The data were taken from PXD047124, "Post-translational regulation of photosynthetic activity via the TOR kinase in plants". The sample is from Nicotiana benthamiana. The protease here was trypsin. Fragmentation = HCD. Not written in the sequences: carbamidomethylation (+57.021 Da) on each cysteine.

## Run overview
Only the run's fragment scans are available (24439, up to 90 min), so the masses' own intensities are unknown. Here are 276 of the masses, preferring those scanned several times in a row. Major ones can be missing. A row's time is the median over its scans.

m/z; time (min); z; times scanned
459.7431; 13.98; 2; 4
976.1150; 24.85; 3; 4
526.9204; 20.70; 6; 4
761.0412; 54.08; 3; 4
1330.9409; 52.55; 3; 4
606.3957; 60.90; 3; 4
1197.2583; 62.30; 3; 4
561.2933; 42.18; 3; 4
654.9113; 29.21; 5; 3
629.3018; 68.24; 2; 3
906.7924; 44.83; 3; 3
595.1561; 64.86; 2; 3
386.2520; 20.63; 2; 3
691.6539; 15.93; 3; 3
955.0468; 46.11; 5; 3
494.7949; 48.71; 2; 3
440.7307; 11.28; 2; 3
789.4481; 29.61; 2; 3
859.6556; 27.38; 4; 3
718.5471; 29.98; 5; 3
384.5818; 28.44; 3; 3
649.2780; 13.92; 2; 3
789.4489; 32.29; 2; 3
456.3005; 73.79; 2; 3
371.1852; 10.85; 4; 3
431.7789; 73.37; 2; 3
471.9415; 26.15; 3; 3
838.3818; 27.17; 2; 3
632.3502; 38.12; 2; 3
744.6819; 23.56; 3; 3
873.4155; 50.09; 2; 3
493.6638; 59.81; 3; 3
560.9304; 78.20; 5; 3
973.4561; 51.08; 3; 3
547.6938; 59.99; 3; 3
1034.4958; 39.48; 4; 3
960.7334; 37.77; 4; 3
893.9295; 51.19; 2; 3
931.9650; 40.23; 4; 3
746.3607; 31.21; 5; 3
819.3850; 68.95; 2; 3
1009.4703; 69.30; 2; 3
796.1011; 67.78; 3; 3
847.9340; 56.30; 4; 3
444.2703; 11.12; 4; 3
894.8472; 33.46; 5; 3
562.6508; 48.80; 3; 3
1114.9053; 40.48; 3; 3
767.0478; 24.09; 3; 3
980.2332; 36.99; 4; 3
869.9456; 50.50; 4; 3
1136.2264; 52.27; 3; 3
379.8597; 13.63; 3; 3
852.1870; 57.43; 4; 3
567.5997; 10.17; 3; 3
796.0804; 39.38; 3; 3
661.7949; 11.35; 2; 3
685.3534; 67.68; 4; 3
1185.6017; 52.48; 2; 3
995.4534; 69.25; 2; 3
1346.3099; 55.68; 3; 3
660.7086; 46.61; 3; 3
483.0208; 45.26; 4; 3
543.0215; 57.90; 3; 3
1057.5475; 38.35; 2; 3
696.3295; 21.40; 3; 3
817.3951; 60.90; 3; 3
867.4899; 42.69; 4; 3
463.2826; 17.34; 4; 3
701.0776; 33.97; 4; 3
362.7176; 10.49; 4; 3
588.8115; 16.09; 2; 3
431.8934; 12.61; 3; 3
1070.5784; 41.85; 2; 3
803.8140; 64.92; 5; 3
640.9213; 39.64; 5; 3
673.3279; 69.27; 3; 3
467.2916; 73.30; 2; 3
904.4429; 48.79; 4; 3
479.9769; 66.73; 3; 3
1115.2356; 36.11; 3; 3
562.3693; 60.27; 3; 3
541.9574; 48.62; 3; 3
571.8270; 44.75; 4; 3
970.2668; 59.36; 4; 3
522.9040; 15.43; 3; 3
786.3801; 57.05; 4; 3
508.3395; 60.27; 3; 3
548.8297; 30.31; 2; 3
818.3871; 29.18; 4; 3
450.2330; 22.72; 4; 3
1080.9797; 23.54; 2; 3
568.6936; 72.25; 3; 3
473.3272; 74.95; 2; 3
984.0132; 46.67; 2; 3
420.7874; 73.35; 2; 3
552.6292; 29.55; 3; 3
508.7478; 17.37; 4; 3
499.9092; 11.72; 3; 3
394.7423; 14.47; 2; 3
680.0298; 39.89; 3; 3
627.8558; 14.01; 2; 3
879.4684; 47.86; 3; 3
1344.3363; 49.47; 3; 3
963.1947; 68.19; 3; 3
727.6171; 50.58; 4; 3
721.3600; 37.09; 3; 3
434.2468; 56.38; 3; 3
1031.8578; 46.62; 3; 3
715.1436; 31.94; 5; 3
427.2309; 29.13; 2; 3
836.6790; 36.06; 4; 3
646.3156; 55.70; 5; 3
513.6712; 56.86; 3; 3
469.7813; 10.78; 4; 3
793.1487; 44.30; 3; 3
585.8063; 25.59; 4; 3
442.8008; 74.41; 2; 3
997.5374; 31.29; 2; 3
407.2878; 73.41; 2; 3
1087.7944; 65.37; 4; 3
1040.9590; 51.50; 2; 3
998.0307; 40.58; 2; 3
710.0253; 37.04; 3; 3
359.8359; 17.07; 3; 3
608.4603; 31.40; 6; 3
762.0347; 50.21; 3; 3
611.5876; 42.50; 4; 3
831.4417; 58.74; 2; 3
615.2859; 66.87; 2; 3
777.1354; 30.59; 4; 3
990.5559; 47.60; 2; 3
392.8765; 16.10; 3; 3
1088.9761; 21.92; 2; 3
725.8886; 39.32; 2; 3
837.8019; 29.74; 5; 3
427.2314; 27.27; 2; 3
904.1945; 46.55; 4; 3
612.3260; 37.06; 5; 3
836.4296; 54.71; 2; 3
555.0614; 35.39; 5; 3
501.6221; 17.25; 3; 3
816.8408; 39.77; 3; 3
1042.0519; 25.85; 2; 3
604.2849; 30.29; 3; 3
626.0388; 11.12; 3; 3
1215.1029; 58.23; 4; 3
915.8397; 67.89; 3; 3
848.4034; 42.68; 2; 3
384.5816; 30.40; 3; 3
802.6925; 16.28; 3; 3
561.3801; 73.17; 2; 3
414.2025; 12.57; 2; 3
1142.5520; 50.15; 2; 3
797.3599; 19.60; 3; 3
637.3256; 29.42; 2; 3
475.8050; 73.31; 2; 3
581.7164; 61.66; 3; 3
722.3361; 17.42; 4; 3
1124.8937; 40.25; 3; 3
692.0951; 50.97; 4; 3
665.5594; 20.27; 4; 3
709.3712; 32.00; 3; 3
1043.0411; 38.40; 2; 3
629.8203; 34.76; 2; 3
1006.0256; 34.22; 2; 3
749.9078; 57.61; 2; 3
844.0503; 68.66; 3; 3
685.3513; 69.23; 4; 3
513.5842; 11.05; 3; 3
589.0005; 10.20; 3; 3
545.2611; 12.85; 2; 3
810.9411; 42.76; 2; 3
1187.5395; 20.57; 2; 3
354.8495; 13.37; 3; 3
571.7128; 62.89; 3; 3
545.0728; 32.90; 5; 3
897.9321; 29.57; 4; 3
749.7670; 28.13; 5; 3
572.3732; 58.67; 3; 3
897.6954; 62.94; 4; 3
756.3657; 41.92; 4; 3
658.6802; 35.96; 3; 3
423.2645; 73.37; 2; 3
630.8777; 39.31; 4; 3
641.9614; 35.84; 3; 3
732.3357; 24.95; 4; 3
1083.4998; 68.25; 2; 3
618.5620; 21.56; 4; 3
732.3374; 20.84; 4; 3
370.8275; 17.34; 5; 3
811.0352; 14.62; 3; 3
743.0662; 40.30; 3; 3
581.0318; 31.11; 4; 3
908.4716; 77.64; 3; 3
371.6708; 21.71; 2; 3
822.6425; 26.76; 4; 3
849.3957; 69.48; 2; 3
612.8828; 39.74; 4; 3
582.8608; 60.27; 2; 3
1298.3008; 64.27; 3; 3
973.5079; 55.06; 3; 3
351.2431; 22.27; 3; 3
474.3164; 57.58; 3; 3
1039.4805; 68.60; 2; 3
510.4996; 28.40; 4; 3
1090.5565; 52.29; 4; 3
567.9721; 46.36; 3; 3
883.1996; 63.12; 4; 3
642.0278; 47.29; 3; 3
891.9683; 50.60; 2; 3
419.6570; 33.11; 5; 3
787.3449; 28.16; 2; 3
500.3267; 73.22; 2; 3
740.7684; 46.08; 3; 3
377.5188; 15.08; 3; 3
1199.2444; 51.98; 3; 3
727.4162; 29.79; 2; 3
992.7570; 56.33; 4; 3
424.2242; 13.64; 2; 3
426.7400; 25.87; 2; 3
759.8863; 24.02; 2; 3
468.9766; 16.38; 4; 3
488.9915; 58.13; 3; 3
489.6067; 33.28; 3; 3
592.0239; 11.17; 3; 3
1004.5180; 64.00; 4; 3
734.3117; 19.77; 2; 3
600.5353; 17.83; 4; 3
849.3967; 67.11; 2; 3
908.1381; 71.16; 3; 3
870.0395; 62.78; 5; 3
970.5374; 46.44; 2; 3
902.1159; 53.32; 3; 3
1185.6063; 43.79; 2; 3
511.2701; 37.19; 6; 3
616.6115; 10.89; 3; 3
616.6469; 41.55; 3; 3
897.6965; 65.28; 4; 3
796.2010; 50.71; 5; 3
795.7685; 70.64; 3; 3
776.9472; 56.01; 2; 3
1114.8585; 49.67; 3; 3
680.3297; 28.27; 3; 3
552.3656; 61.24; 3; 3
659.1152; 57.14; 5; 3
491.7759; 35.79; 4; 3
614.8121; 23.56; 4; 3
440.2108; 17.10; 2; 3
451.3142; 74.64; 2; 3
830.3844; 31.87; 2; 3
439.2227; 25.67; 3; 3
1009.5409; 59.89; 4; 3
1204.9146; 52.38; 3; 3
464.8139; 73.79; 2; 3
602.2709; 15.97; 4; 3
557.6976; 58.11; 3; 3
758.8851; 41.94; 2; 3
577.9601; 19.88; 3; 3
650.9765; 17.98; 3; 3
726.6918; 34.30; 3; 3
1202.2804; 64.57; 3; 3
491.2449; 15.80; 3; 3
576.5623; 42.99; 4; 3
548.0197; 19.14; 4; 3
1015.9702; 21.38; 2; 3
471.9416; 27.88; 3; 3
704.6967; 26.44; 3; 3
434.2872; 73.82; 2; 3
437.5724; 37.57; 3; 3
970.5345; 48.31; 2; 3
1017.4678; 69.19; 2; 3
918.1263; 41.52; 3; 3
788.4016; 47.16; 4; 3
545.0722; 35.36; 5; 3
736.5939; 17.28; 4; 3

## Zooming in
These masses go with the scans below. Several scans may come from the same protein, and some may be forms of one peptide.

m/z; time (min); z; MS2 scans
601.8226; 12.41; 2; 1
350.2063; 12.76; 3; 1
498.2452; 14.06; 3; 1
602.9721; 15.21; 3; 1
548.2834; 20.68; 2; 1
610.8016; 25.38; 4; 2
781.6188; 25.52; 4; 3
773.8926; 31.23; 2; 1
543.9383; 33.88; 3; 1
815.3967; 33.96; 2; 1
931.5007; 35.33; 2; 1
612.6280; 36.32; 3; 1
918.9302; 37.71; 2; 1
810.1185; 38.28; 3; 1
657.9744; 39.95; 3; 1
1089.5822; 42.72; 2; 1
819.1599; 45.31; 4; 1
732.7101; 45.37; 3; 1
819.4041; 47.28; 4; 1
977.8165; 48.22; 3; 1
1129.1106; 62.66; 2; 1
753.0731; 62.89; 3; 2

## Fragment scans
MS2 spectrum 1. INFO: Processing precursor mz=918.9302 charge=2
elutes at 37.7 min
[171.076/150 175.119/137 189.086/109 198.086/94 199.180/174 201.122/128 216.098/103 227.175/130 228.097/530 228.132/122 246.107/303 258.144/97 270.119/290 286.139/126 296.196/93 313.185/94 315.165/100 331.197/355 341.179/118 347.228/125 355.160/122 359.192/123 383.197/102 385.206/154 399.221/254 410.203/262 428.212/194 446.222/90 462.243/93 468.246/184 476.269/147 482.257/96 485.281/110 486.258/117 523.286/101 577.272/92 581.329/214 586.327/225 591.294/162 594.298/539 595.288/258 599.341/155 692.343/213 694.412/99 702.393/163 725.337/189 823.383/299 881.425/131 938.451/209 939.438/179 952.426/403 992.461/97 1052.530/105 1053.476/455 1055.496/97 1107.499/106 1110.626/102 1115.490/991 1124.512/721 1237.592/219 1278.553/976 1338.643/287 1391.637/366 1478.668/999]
Marked peaks: 1478.668 (y12), 1115.490 (y9), 1278.553 (y10), 228.097 (b3-H2O), 952.426 (y8), 1391.637 (y11), 331.197 (a4), 246.107 (b3), 823.383 (y7), 692.343 (y6), 428.212 (b5-H2O), 591.294 (y5), 171.076 (b2-H2O), 476.269 (y4), 201.122 (IS internal), 347.228 (y3), 359.192 (b4), 341.179 (b4-H2O), 189.086 (b2), 258.144 (GIS internal), 446.222 (b5)
Peptide matches:
1. STGISLYYQ[+0.9840]MTDESLK 0.99

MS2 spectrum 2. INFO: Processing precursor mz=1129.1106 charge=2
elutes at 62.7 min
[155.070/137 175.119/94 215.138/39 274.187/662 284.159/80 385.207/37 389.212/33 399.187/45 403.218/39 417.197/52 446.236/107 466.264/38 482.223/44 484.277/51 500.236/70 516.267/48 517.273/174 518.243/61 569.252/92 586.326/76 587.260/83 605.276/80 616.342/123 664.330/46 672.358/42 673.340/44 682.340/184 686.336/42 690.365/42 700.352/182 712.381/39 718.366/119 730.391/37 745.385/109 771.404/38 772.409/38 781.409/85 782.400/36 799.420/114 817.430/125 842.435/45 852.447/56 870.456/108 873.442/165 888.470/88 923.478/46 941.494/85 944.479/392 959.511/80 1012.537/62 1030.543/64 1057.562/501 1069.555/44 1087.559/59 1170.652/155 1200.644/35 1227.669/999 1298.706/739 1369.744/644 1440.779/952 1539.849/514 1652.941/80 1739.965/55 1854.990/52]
Marked peaks: 1227.669 (y12), 1440.779 (y15), 1298.706 (y13), 274.187 (y2), 1369.744 (y14), 1539.849 (y16), 1057.562 (y10), 944.479 (y9), 700.352 (b7-H2O), 517.273 (y5), 873.442 (y8), 1170.652 (y11), 817.430 (b8), 616.342 (y6), 718.366 (b7), 799.420 (b8-H2O), 745.385 (y7), 870.456 (b9-H2O), 446.236 (y4), 175.119 (y1), 888.470 (b9), 941.494 (b10-H2O), 284.159 (b3-H2O), 605.276 (b6), 959.511 (b10), 1652.941 (y17), 500.236 (b5-H2O), 1030.543 (b11), 1012.537 (b11-H2O), 518.243 (b5), 1087.559 (b12), 1739.965 (y18), 1854.990 (y19), 417.197 (LTDS internal), 1069.555 (b12-H2O), 690.365 (a7), 712.381 (y15-NH3++), 215.138 (TL internal), 403.218 (b4), 385.207 (b4-H2O), 1200.644 (b13), 389.212 (y3)
Peptide matches:
1. STLTDSLVAAAGIIAQEVAGDVR 0.99

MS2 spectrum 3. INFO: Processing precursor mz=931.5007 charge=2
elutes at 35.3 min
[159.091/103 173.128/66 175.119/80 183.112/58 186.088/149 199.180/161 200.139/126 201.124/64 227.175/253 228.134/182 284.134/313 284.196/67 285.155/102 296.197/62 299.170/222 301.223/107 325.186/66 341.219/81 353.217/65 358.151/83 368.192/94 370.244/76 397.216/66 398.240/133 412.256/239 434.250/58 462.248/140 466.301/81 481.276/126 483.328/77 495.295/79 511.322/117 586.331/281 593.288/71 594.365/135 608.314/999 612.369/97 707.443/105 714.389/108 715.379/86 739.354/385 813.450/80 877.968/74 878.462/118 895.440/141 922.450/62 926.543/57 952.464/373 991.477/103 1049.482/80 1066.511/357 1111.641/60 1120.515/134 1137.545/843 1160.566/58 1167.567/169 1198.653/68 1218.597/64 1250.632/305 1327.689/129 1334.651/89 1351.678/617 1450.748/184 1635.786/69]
Marked peaks: 608.314 (y5), 1137.545 (y11), 1351.678 (y13), 739.354 (y6), 952.464 (y9), 1066.511 (y10), 284.134 (y2), 1250.632 (y12), 227.175 (b2), 412.256 (b4), 299.170 (LGQ internal), 1450.748 (y14), 228.134 (QV internal), 199.180 (a2), 186.088 (GQ internal), 895.440 (y8), 462.248 (PNIH internal), 594.365 (b6-H2O), 1120.515 (y11-NH3), 398.240 (LGQV internal), 200.139 (QV-CO internal), 511.322 (b5), 707.443 (b7-H2O), 285.155 (GQV internal), 612.369 (b6), 1334.651 (y13-NH3), 1049.482 (y10-NH3), 483.328 (a5), 284.196 (b3), 397.216 (y3), 325.186 (PNI internal), 173.128 (VT-CO internal), 201.124 (VT internal), 183.112 (VT-H2O internal)
Peptide matches:
1. LLGQVTIANGGVMPNIHQ 0.50
2. ILGQVTIANGGVMPNIHQ 0.50

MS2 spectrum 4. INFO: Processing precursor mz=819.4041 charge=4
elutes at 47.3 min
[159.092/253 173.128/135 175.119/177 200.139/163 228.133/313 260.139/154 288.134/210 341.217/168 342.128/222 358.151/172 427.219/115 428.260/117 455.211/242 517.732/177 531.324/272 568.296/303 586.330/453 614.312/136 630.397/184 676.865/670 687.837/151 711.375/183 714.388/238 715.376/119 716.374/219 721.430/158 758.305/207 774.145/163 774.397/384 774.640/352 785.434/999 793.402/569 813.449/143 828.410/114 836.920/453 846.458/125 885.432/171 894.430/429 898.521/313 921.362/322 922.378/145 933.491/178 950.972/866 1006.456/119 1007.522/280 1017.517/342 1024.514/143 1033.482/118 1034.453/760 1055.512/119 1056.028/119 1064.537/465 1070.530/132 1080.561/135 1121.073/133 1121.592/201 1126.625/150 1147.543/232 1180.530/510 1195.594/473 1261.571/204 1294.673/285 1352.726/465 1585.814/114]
Marked peaks: 950.972 (y18++), 1034.453 (b9), 793.402 (y15++), 1195.594 (y11), 1064.537 (y20++), 836.920 (y16++), 894.430 (y17++), 921.362 (b8), 228.133 (IN internal), 1294.673 (y12), 1007.522 (y19++), 531.324 (y5), 1147.543 (b10), 716.374 (y13++), 758.305 (b7), 1261.571 (b11), 630.397 (y6), 933.491 (y9), 175.119 (y1), 517.732 (b9++), 885.432 (b16-NH3++), 341.217 (LIN internal), 200.139 (IN-CO internal), 687.837 (b12++), 1080.561 (y10), 1121.073 (y21++), 846.458 (y8), 1055.512 (y20-H2O++), 1006.456 (a9), 1056.028 (y20-NH3++), 828.410 (y16-NH3++), 1585.814 (y15)
Peptide matches:
1. GERN[+0.9840]GNEYLINLIDSPGHVDFSSEVTAALR 0.75
2. GERNGN[+0.9840]EYLINLIDSPGHVDFSSEVTAALR 0.15

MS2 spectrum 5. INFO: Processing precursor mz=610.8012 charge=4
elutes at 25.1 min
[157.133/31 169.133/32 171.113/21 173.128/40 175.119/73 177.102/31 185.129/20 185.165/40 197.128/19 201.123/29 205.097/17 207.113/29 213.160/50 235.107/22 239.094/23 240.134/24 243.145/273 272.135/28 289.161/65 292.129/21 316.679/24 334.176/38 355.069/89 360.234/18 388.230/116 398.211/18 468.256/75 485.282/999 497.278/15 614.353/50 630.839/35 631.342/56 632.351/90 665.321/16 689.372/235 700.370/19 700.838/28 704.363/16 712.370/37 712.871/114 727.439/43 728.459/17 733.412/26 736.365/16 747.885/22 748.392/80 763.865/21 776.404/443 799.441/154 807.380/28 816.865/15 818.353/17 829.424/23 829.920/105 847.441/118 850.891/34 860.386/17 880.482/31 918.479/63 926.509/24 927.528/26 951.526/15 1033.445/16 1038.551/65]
Marked peaks: none
Peptide matches: not identified

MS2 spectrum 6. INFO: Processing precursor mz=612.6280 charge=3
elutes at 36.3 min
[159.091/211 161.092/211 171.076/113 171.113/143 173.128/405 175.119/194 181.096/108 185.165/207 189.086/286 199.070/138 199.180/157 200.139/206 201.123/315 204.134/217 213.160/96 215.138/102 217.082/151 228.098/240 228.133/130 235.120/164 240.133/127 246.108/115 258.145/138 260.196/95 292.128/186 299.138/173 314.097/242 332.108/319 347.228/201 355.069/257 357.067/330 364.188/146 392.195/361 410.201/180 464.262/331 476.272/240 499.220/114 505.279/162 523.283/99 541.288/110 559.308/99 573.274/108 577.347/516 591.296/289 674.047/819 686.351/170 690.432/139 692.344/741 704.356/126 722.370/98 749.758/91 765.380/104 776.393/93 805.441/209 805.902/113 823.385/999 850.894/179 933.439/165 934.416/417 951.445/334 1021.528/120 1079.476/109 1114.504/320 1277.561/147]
Relative to scan 1, the neutral mass is about 0.98 Da lighter. The peaks in common include scan 1's b2, b3, y3, y4, y5, y6 and y7. Shifted by that mass: that scan's y8 to 951.445, y9 to 1114.504, y10 to 1277.561.
Marked peaks: 823.385 (y7), 692.344 (y6), 934.416 (y8-NH3), 951.445 (y8), 1114.504 (y9), 332.108 (DES internal), 591.296 (y5), 189.086 (b2), 314.097 (DES-H2O internal), 228.098 (b3-H2O), 476.272 (y4), 161.092 (a2), 347.228 (y3), 933.439 (y8-H2O), 1277.561 (y10), 364.188 (SLY internal), 258.145 (GIS internal), 240.133 (GIS-H2O internal), 704.356 (b7-H2O), 246.108 (b3), 171.076 (b2-H2O), 559.308 (b6), 722.370 (b7), 260.196 (y2)
Peptide matches:
1. STGISLYYQMTDESLK 0.99

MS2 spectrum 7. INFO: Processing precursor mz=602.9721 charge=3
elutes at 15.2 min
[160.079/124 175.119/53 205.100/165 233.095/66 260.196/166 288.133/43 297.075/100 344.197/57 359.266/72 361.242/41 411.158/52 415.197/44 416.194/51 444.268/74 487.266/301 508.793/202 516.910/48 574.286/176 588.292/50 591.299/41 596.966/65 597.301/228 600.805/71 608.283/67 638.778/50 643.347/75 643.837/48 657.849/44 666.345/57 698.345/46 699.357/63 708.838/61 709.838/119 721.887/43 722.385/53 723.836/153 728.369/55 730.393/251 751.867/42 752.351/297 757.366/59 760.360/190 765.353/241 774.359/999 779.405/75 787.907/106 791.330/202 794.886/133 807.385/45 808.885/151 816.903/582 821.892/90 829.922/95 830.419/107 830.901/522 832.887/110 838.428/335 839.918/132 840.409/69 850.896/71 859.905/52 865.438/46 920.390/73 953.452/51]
Marked peaks: 774.359 (b14++), 830.901 (b15++), 838.428 (y15++), 487.266 (y13+++), 730.393 (y13++), 765.353 (b14-H2O++), 597.301 (p-NH3+++), 508.793 (y9++), 791.330 (b7), 260.196 (y2), 205.100 (a2), 723.836 (b13++), 830.419 (y15-NH3++ M+1), 787.907 (y14++), 829.922 (y15-NH3++), 821.892 (b15-H2O++), 779.405 (y14-NH3++), 444.268 (y8++), 920.390 (b8), 233.095 (b2), 596.966 (p-H2O+++), 722.385 (y13-NH3++ M+1), 638.778 (b11++), 721.887 (y13-NH3++), 361.242 (y3)
Peptide matches:
1. MTDTRADEAERGITIK 0.99

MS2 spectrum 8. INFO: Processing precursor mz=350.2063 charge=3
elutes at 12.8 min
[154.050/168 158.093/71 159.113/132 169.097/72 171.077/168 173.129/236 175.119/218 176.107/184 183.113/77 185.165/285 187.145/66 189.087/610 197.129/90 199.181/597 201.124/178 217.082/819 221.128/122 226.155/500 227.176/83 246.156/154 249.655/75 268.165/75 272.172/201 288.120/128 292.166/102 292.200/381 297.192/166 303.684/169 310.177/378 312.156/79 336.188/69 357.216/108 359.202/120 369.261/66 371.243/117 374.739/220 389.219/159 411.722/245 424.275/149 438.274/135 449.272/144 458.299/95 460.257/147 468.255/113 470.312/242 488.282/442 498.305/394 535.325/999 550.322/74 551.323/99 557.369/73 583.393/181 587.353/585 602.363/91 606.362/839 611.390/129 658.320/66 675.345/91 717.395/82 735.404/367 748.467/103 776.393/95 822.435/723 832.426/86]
Marked peaks: 535.325 (y4), 606.362 (y5), 822.435 (y7), 199.181 (a2), 310.177 (y2), 735.404 (y6), 411.722 (y7++), 303.684 (y5++), 297.192 (APK internal), 389.219 (PKY internal), 460.257 (APKY internal), 438.274 (y3), 288.120 (SEA internal), 359.202 (y6-H2O++), 292.166 (y2-H2O), 227.176 (b2), 717.395 (y6-H2O), 268.165 (y4++)
Peptide matches:
1. LLSEAPKYK 0.99

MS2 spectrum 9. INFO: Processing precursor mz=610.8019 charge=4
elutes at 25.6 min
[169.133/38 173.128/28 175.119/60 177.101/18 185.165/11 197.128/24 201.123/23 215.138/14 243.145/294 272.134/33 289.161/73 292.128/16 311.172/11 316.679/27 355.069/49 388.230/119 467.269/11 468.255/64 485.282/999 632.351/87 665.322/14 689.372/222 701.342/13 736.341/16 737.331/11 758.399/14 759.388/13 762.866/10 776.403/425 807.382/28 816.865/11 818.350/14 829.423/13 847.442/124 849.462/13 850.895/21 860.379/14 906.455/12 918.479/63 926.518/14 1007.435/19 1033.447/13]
Marked peaks: none
Peptide matches: no reliable match

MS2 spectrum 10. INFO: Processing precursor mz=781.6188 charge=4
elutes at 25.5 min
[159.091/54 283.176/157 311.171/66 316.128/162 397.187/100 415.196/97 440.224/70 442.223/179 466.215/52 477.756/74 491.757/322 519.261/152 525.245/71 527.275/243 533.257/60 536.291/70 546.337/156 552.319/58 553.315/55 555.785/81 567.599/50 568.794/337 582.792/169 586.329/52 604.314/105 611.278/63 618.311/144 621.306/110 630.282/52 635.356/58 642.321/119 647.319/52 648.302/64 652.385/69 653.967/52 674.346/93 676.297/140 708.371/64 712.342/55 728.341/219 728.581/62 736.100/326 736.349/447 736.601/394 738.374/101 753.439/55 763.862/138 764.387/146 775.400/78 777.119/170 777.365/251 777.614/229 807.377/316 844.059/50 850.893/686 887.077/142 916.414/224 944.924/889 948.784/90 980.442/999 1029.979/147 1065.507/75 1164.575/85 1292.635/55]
Marked peaks: none
Peptide matches: unidentified

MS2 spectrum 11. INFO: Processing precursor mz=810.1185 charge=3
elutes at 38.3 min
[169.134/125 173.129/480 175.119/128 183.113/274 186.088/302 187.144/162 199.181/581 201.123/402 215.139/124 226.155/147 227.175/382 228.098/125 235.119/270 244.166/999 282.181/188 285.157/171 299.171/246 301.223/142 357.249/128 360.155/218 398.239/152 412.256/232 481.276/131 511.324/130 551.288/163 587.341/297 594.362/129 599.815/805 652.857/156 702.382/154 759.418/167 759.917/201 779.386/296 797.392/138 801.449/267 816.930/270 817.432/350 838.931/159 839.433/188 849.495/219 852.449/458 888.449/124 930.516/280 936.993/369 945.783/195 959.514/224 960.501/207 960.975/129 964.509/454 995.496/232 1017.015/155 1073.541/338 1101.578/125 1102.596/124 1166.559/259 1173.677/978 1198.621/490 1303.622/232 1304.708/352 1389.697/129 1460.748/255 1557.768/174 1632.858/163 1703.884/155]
Marked peaks: 244.166 (y2), 1173.677 (y10), 199.181 (a2), 852.449 (y16++), 227.175 (b2), 1304.708 (y11), 817.432 (y15++ M+1), 587.341 (y10++), 816.930 (y15++), 299.171 (LGQ internal), 412.256 (b4), 959.514 (y18++), 849.495 (y7), 759.917 (y14++ M+1), 285.157 (GQV internal), 759.418 (y14++), 1632.858 (y15), 652.857 (y11++), 1703.884 (y16), 398.239 (LGQV internal), 226.155 (y2-H2O), 511.324 (b5), 594.362 (b6-H2O), 357.249 (y3), 1101.578 (y21++)
Peptide matches:
1. LLGQVTIAN[+0.9840]GGVMPNIHQNLLPK 0.50
2. ILGQVTIAN[+0.9840]GGVMPNIHQNLLPK 0.50

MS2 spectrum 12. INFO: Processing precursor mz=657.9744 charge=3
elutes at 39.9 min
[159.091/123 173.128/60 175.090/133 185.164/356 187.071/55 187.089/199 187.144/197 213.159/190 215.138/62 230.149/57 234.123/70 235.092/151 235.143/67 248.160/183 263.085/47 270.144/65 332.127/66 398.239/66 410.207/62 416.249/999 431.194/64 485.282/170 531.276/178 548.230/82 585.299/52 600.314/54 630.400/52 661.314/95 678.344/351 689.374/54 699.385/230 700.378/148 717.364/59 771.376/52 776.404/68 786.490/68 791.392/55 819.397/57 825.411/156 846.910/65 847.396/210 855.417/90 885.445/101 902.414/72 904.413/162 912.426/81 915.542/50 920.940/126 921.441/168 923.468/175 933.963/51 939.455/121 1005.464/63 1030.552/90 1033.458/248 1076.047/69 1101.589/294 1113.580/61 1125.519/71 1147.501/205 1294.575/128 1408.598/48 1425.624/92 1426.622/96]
Marked peaks: 416.249 (y4), 678.344 (y6), 1033.458 (b8), 847.396 (b6), 1147.501 (b9), 248.160 (y2), 531.276 (y5), 921.441 (y8-H2O), 904.413 (b7), 825.411 (y7), 235.092 (a2), 1294.575 (b10), 920.940 (y15++), 159.091 (immonium W), 939.455 (y8), 661.314 (b5), 855.417 (y14++), 548.230 (b4), 912.426 (y15-NH3++), 1125.519 (y10), 398.239 (y4-H2O), 270.144 (PAT internal), 846.910 (y14-NH3++), 431.194 (FDPA internal), 1005.464 (a8), 819.397 (a6), 230.149 (y2-H2O), 187.071 (GE internal), 263.085 (b2)
Peptide matches:
1. MMERLWGENFFDPATK 0.99

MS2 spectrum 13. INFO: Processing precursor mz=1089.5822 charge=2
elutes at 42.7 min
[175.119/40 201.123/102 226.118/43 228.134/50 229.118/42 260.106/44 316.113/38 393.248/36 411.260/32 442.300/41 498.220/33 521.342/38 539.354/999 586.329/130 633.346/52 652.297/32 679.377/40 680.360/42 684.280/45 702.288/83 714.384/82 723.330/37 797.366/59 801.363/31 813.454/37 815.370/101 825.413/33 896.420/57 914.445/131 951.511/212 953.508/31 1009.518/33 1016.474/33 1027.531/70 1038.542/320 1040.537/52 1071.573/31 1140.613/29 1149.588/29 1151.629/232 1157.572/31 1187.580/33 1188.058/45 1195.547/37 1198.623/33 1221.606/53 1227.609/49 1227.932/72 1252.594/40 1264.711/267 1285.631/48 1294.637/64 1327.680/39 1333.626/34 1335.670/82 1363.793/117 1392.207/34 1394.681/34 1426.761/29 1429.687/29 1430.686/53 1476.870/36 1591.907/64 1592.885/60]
Marked peaks: 539.354 (y5), 1038.542 (y10), 1264.711 (y12), 1151.629 (y11), 951.511 (y9), 914.445 (b9), 1363.793 (y13), 201.123 (SL internal), 815.370 (b8), 702.288 (b7), 1027.531 (b10), 1591.907 (y15), 797.366 (b8-H2O), 684.280 (b7-H2O), 229.118 (LD internal), 442.300 (y4), 316.113 (b3), 1476.870 (y14), 393.248 (PPVV internal), 1009.518 (b10-H2O), 411.260 (ILSP internal), 1140.613 (b11)
Peptide matches:
1. AEDASLDLVILSPEADPPVVK 0.99

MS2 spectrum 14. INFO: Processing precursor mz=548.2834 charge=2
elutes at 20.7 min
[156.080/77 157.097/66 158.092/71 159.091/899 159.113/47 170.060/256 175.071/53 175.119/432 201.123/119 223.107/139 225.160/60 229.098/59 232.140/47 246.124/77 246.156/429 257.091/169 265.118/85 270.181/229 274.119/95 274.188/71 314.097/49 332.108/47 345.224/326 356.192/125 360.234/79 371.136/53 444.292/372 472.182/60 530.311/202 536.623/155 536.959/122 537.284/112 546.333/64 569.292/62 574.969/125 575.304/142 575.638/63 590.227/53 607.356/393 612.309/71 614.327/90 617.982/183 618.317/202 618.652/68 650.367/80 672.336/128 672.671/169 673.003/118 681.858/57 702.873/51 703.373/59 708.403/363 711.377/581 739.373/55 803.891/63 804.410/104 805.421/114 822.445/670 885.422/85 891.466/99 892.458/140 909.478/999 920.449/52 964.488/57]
Marked peaks: 909.478 (y8), 159.091 (immonium W), 822.445 (y7), 175.119 (y1), 607.356 (y5), 444.292 (y4), 708.403 (y6), 345.224 (y3), 270.181 (VAV internal), 892.458 (y8-NH3), 805.421 (y7-NH3), 891.466 (y8-H2O), 274.119 (b2), 265.118 (TY internal), 246.124 (a2), 274.188 (y2), 158.092 (y1-NH3), 472.182 (b4-NH3), 371.136 (b3-NH3)
Peptide matches:
1. WSNTYVAVR 0.99

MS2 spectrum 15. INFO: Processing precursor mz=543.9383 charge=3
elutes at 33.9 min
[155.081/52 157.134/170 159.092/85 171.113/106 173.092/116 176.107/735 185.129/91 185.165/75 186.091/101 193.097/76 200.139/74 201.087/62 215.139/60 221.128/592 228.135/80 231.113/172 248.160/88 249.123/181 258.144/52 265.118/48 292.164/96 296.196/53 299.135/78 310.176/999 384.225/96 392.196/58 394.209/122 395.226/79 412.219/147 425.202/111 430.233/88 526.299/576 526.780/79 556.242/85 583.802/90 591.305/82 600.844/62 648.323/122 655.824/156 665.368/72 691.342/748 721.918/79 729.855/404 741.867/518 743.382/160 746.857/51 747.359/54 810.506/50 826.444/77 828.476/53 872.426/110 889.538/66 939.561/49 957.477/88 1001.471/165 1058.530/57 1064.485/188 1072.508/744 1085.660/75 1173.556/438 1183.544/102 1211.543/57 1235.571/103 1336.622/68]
Marked peaks: 310.176 (y2), 221.128 (a2), 741.867 (y12++), 249.123 (b2), 231.113 (b2-H2O), 655.824 (y10++), 425.202 (y3), 292.164 (a3), 556.242 (y4), 591.305 (y9++), 526.780 (y8++)
Peptide matches:
1. FTAEELRNIMDYK 0.99

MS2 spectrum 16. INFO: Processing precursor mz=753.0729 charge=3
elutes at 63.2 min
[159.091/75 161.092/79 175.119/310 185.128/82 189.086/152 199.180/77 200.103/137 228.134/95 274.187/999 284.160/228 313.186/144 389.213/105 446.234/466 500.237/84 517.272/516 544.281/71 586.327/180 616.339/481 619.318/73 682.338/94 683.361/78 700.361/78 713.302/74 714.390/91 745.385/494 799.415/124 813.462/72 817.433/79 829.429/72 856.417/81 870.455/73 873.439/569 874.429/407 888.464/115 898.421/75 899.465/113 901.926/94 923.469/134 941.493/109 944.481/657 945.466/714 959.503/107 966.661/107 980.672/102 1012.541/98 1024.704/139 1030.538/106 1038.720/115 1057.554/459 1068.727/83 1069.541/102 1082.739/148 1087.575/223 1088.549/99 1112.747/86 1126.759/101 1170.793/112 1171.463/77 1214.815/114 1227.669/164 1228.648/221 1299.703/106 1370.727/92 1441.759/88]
Same neutral mass as scan 2, in a different charge state and at about the same time. The peaks in common include that scan's y4, y5, y6, y7, y8, y9, y10 and y12.
Marked peaks: 274.187 (y2), 944.481 (y9), 873.439 (y8), 517.272 (y5), 745.385 (y7), 616.339 (y6), 446.234 (y4), 1057.554 (y10), 175.119 (y1), 284.160 (b3-H2O), 1227.669 (y12), 189.086 (b2), 313.186 (IAQ internal), 200.103 (AQ internal), 799.415 (b8-H2O), 888.464 (b9), 941.493 (b10-H2O), 959.503 (b10), 1030.538 (b11), 389.213 (y3), 1069.541 (b12-H2O), 228.134 (VAG internal), 500.237 (b5-H2O), 185.128 (IA internal), 856.417 (y8-NH3), 161.092 (a2), 817.433 (b8), 870.455 (b9-H2O)
Peptide matches:
1. STLTDSLVAAAGIIAQEVAGDVR 0.99

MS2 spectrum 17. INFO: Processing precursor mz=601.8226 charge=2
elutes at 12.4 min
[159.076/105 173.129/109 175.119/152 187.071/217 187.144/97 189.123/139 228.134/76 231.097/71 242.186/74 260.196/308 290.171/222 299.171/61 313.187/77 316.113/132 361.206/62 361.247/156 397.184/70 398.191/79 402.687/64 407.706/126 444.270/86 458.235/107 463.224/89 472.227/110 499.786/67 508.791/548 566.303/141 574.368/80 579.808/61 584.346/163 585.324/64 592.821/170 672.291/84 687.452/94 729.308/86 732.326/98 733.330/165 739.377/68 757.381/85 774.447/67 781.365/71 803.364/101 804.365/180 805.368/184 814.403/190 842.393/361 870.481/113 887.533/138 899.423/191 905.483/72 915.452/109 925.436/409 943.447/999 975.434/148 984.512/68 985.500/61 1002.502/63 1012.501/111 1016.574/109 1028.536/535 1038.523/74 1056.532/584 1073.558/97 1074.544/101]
Compared with scan 7, the neutral mass is about 604.26 Da lighter. Recurring here: scan 7's y2, y3, y8++ and y9++. Shifted by that mass, divided by the ion's charge: that scan's b7 to 187.071 (b2 here), b14++ to 472.227 (b9++ here).
Marked peaks: 943.447 (b9), 1056.532 (b10), 508.791 (y9++), 1028.536 (a10), 925.436 (b9-H2O), 842.393 (b8), 260.196 (y2), 187.071 (b2), 814.403 (a8), 592.821 (p-H2O++), 361.247 (y3), 566.303 (y10++), 887.533 (y8), 316.113 (b3), 472.227 (b9++), 1016.574 (y9), 915.452 (a9), 159.076 (a2), 687.452 (y6), 463.224 (b9-H2O++), 444.270 (y8++), 729.308 (b7), 672.291 (b6), 242.186 (y2-H2O), 1038.523 (b10-H2O), 499.786 (y9-H2O++)
Peptide matches:
1. ADEAERGITIK 0.99

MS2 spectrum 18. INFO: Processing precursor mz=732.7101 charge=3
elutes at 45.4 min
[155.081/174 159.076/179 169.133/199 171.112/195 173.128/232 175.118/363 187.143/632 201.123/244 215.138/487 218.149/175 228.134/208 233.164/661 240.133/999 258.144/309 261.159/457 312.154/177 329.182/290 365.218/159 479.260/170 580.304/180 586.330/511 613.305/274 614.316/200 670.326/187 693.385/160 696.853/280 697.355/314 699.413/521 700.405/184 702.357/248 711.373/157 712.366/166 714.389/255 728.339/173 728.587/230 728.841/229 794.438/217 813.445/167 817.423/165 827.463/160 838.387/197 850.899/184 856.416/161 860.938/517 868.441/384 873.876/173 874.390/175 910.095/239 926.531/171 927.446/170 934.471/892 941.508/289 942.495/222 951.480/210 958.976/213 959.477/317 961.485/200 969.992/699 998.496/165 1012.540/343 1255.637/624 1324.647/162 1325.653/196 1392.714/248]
Marked peaks: 240.133 (y4++), 934.471 (y17++), 969.992 (y18++), 187.143 (TL-CO internal), 860.938 (y16++), 215.138 (TL internal), 1012.540 (y9), 697.355 (y12++ M+1), 258.144 (b3), 329.182 (b4), 941.508 (y8), 696.853 (y12++), 1392.714 (y12), 201.123 (y2-NH3), 794.438 (y7), 961.485 (y18-NH3++), 171.112 (VA internal), 580.304 (y5), 159.076 (b2), 218.149 (y2), 479.260 (y4), 998.496 (b11), 817.423 (y15++), 693.385 (y6), 365.218 (y3)
Peptide matches:
1. GTVAFSAGLHGWAFTLTNFAK 0.99

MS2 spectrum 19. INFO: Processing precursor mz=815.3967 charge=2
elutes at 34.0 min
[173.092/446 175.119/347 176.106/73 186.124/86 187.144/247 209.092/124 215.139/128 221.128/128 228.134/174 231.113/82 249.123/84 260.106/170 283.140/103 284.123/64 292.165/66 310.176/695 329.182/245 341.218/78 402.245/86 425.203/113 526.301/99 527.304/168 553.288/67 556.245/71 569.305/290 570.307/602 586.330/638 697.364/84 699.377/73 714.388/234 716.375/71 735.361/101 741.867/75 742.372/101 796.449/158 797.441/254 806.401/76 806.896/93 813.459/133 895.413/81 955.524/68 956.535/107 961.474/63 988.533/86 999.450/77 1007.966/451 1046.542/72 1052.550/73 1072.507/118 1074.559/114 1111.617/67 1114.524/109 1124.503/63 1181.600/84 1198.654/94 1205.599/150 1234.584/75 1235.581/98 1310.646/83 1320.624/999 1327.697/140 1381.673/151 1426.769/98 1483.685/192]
The same neutral mass as scan 15, in a different charge state and at about the same time. The peaks in common include that scan's b2, y2, y3, y4 and y12++.
Marked peaks: 1320.624 (b11), 310.176 (y2), 1483.685 (b12), 1381.673 (y11), 1205.599 (b10), 221.128 (a2), 1074.559 (b9), 425.203 (y3), 742.372 (y12++ M+1), 806.896 (p-NH3++), 249.123 (b2), 1181.600 (y9), 1310.646 (y10), 231.113 (b2-H2O), 806.401 (p-H2O++), 741.867 (y12++), 1052.550 (y8), 556.245 (y4), 292.165 (a3), 961.474 (b8)
Peptide matches:
1. FTAEELRNIMDYK 0.90

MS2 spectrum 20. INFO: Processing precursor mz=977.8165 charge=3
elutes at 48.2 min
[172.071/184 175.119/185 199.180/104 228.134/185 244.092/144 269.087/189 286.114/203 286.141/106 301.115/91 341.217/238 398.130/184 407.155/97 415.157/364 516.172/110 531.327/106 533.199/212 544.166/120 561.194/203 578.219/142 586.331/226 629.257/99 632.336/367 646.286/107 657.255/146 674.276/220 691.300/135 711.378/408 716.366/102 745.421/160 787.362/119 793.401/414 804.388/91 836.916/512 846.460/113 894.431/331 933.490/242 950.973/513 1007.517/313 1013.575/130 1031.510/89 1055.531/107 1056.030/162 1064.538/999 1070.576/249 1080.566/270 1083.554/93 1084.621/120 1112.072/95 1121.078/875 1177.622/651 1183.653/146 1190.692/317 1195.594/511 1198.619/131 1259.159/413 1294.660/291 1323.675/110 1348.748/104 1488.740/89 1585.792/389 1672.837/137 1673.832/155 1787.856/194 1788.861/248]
Marked peaks: 1064.538 (y20++), 1121.078 (y21++), 1177.622 (y22++), 950.973 (y18++), 836.916 (y16++), 1195.594 (y11), 793.401 (y15++), 1259.159 (y23++), 1585.792 (y15), 415.157 (b4), 894.431 (y17++), 1007.517 (y19++), 1294.660 (y12), 1080.566 (y10), 1788.861 (y17 M+1), 933.490 (y9), 341.217 (LIN internal), 674.276 (b6-NH3), 286.114 (b3), 561.194 (b5-NH3), 1787.856 (y17), 269.087 (b3-NH3), 175.119 (y1), 228.134 (IN internal), 398.130 (b4-NH3), 172.071 (b2), 1056.030 (y20-NH3++), 1673.832 (y16 M+1), 244.092 (NE internal), 578.219 (b5), 1672.837 (y16), 691.300 (b6), 787.362 (b7-NH3), 846.460 (y8), 1323.675 (y24++), 1055.531 (y20-H2O++), 531.327 (y5), 716.366 (y13++), 407.155 (NEY internal), 1112.072 (y21-H2O++), 301.115 (GNE internal), 804.388 (b7), 1488.740 (y14), 1031.510 (b9)
Peptide matches:
1. NGNEYLINLIDSPGHVDFSSEVTAALR 0.99

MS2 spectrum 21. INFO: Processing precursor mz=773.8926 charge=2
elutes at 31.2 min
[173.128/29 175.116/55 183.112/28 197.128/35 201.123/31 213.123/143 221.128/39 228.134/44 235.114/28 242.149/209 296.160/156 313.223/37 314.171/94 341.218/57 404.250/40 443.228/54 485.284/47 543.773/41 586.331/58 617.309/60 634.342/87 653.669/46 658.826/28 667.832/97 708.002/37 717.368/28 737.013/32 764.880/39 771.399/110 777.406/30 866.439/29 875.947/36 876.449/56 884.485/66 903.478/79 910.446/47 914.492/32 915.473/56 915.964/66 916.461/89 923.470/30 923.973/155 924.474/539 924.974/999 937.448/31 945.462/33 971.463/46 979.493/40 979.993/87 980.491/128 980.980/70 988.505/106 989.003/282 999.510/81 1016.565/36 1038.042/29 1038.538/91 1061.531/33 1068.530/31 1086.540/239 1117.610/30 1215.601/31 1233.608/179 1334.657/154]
Marked peaks: 1086.540 (y10), 1233.608 (y11), 296.160 (b3-H2O), 1334.657 (y12), 213.123 (b2), 771.399 (y7), 667.832 (y12++), 314.171 (b3), 634.342 (y6), 999.510 (y9), 884.485 (y8), 617.309 (y11++), 443.228 (b4-H2O), 543.773 (y10++), 404.250 (y4), 764.880 (p-H2O++), 1215.601 (y11-H2O), 1068.530 (y10-H2O), 717.368 (y13++), 658.826 (y12-H2O++)
Peptide matches:
1. [+42.0106]-AVTFSDLHTESGLK 0.99

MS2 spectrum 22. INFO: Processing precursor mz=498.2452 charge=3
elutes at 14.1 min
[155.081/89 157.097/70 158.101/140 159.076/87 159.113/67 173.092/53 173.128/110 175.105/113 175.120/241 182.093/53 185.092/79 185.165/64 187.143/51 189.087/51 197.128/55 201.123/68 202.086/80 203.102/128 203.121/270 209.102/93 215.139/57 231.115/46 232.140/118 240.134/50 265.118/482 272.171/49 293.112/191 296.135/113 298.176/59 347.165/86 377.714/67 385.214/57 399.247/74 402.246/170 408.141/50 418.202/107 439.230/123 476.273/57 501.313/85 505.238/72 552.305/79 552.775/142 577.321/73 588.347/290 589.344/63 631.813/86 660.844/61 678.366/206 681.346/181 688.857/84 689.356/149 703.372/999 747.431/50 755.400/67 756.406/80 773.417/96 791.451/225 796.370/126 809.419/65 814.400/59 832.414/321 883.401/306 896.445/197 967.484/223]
Marked peaks: 203.121 (a2), 175.120 (y1), 967.484 (y8), 896.445 (y7), 681.346 (y5), 552.775 (y9++), 439.230 (y3), 631.813 (y11++), 552.305 (y4), 809.419 (y6), 231.115 (b2)
Peptide matches:
1. MVSAHASQQ[+0.9840]IYTR 0.55
2. MVSAHASQ[+0.9840]QIYTR 0.40

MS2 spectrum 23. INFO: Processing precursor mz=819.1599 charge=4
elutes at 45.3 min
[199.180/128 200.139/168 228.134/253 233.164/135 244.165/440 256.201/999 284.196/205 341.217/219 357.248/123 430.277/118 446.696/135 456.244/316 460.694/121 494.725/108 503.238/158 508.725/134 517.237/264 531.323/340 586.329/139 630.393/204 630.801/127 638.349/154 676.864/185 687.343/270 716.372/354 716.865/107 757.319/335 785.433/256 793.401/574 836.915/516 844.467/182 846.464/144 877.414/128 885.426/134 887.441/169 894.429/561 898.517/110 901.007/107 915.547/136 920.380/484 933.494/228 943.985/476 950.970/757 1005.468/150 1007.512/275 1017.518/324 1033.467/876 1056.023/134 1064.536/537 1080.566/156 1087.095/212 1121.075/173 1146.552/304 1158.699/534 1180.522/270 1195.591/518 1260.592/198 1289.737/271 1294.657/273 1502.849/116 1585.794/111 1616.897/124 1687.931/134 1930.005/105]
Compared with scan 20, this peptide measures about 342.18 Da heavier. The peaks in common include scan 20's y15, y15++, y16++, y17++, y18++, y19++, y20++ and y21++. Shifted by that mass: scan 20's b6 to 1033.467 (b9 here), b7 to 1146.552 (b10 here).
Marked peaks: 1033.467 (b9), 950.970 (y18++), 793.401 (y15++), 894.429 (y17++), 1064.536 (y20++), 1195.591 (y11), 836.915 (y16++), 920.380 (b8), 531.323 (y5), 757.319 (b7), 456.244 (NLID internal), 1146.552 (b10), 1007.512 (y19++), 1294.657 (y12), 687.343 (b12++), 517.237 (b9++), 228.134 (IN internal), 933.494 (y9), 341.217 (LIN internal), 630.393 (y6), 1260.592 (b11), 1121.075 (y21++), 200.139 (IN-CO internal), 1080.566 (y10), 1005.468 (a9), 846.464 (y8), 885.426 (y17-H2O++), 1056.023 (y20-NH3++), 508.725 (b9-NH3++), 630.801 (b11++), 460.694 (b8++), 430.277 (y4), 1585.794 (y15)
Peptide matches:
1. GERNGNEYLINLIDSPGHVDFSSEVTAALR 0.99

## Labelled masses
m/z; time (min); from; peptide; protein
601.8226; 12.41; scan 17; ADEAERGITIK; Elongation factor 2 (A0A1U7YHJ7)
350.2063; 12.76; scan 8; LLSEAPKYK; 40S ribosomal protein S25 (A0A1U7UZX1)
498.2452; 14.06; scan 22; MVSAHASQQ[+0.9840]IYTR (site uncertain); 40S ribosomal protein S25 (A0A1U7UZX1)
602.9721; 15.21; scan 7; MTDTRADEAERGITIK; Elongation factor 2 (A0A1U7YHJ7)
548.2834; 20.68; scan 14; WSNTYVAVR; Heme-binding protein 2 (A0A1U7W877)
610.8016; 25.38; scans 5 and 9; unknown; -
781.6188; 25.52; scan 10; unknown; -
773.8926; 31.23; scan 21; [+42.0106]-AVTFSDLHTESGLK; Elongation factor 1-beta (A0A1S3WZX1)
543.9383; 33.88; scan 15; FTAEELRNIMDYK; Elongation factor 2 (A0A1U7YHJ7)
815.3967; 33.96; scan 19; FTAEELRNIMDYK; Elongation factor 2 (A0A1U7YHJ7)
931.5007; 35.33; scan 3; LLGQVTIANGGVMPNIHQ (I or L uncertain); Histone H2A (A0A1U7WUM8)
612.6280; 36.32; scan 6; STGISLYYQMTDESLK; Elongation factor 2 (A0A1U7YHJ7)
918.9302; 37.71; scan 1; STGISLYYQ[+0.9840]MTDESLK; Elongation factor 2 (A0A1U7YHJ7)
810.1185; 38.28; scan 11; LLGQVTIAN[+0.9840]GGVMPNIHQNLLPK (I or L uncertain); Histone H2A (A0A1U7WUM8)
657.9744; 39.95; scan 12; MMERLWGENFFDPATK; Elongation factor 2 (A0A1U7YHJ7)
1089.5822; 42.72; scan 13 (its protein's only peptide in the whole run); AEDASLDLVILSPEADPPVVK; Translation initiation factor IF-3 (A0A1U7WTR5) (rests on one peptide)
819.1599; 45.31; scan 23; GERNGNEYLINLIDSPGHVDFSSEVTAALR; Elongation factor 2 (A0A1U7YHJ7)
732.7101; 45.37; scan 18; GTVAFSAGLHGWAFTLTNFAK; Elongation factor 2 (A0A1U7YHJ7)
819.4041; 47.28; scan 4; GERN[+0.9840]GNEYLINLIDSPGHVDFSSEVTAALR (site uncertain); Elongation factor 2 (A0A1U7YHJ7)
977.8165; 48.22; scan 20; NGNEYLINLIDSPGHVDFSSEVTAALR; Elongation factor 2 (A0A1U7YHJ7)
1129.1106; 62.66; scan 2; STLTDSLVAAAGIIAQEVAGDVR; Elongation factor 2 (A0A1U7YHJ7)
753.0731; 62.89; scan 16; STLTDSLVAAAGIIAQEVAGDVR; Elongation factor 2 (A0A1U7YHJ7)

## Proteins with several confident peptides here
- Scans 1, 2, 4, 6, 7, 12, 15, 16, 17, 18, 19, 20 and 23: 9 peptides of Elongation factor 2 (LOC104247157, A0A1U7YHJ7, Nicotiana sylvestris). These scans cover residues 4-16, 33-87, 91-120, 207-227 and 240-255 of its 850 residues.
- Scans 3 and 11: 2 peptides of Histone H2A (LOC104227783, A0A1U7WUM8, Nicotiana sylvestris). These scans cover residues 106-128 of its 144 residues.
- Scans 8 and 22: 2 peptides of 40S ribosomal protein S25 (LOC104212185, A0A1U7UZX1, Nicotiana sylvestris). These scans cover residues 50-58 and 91-103 of its 107 residues.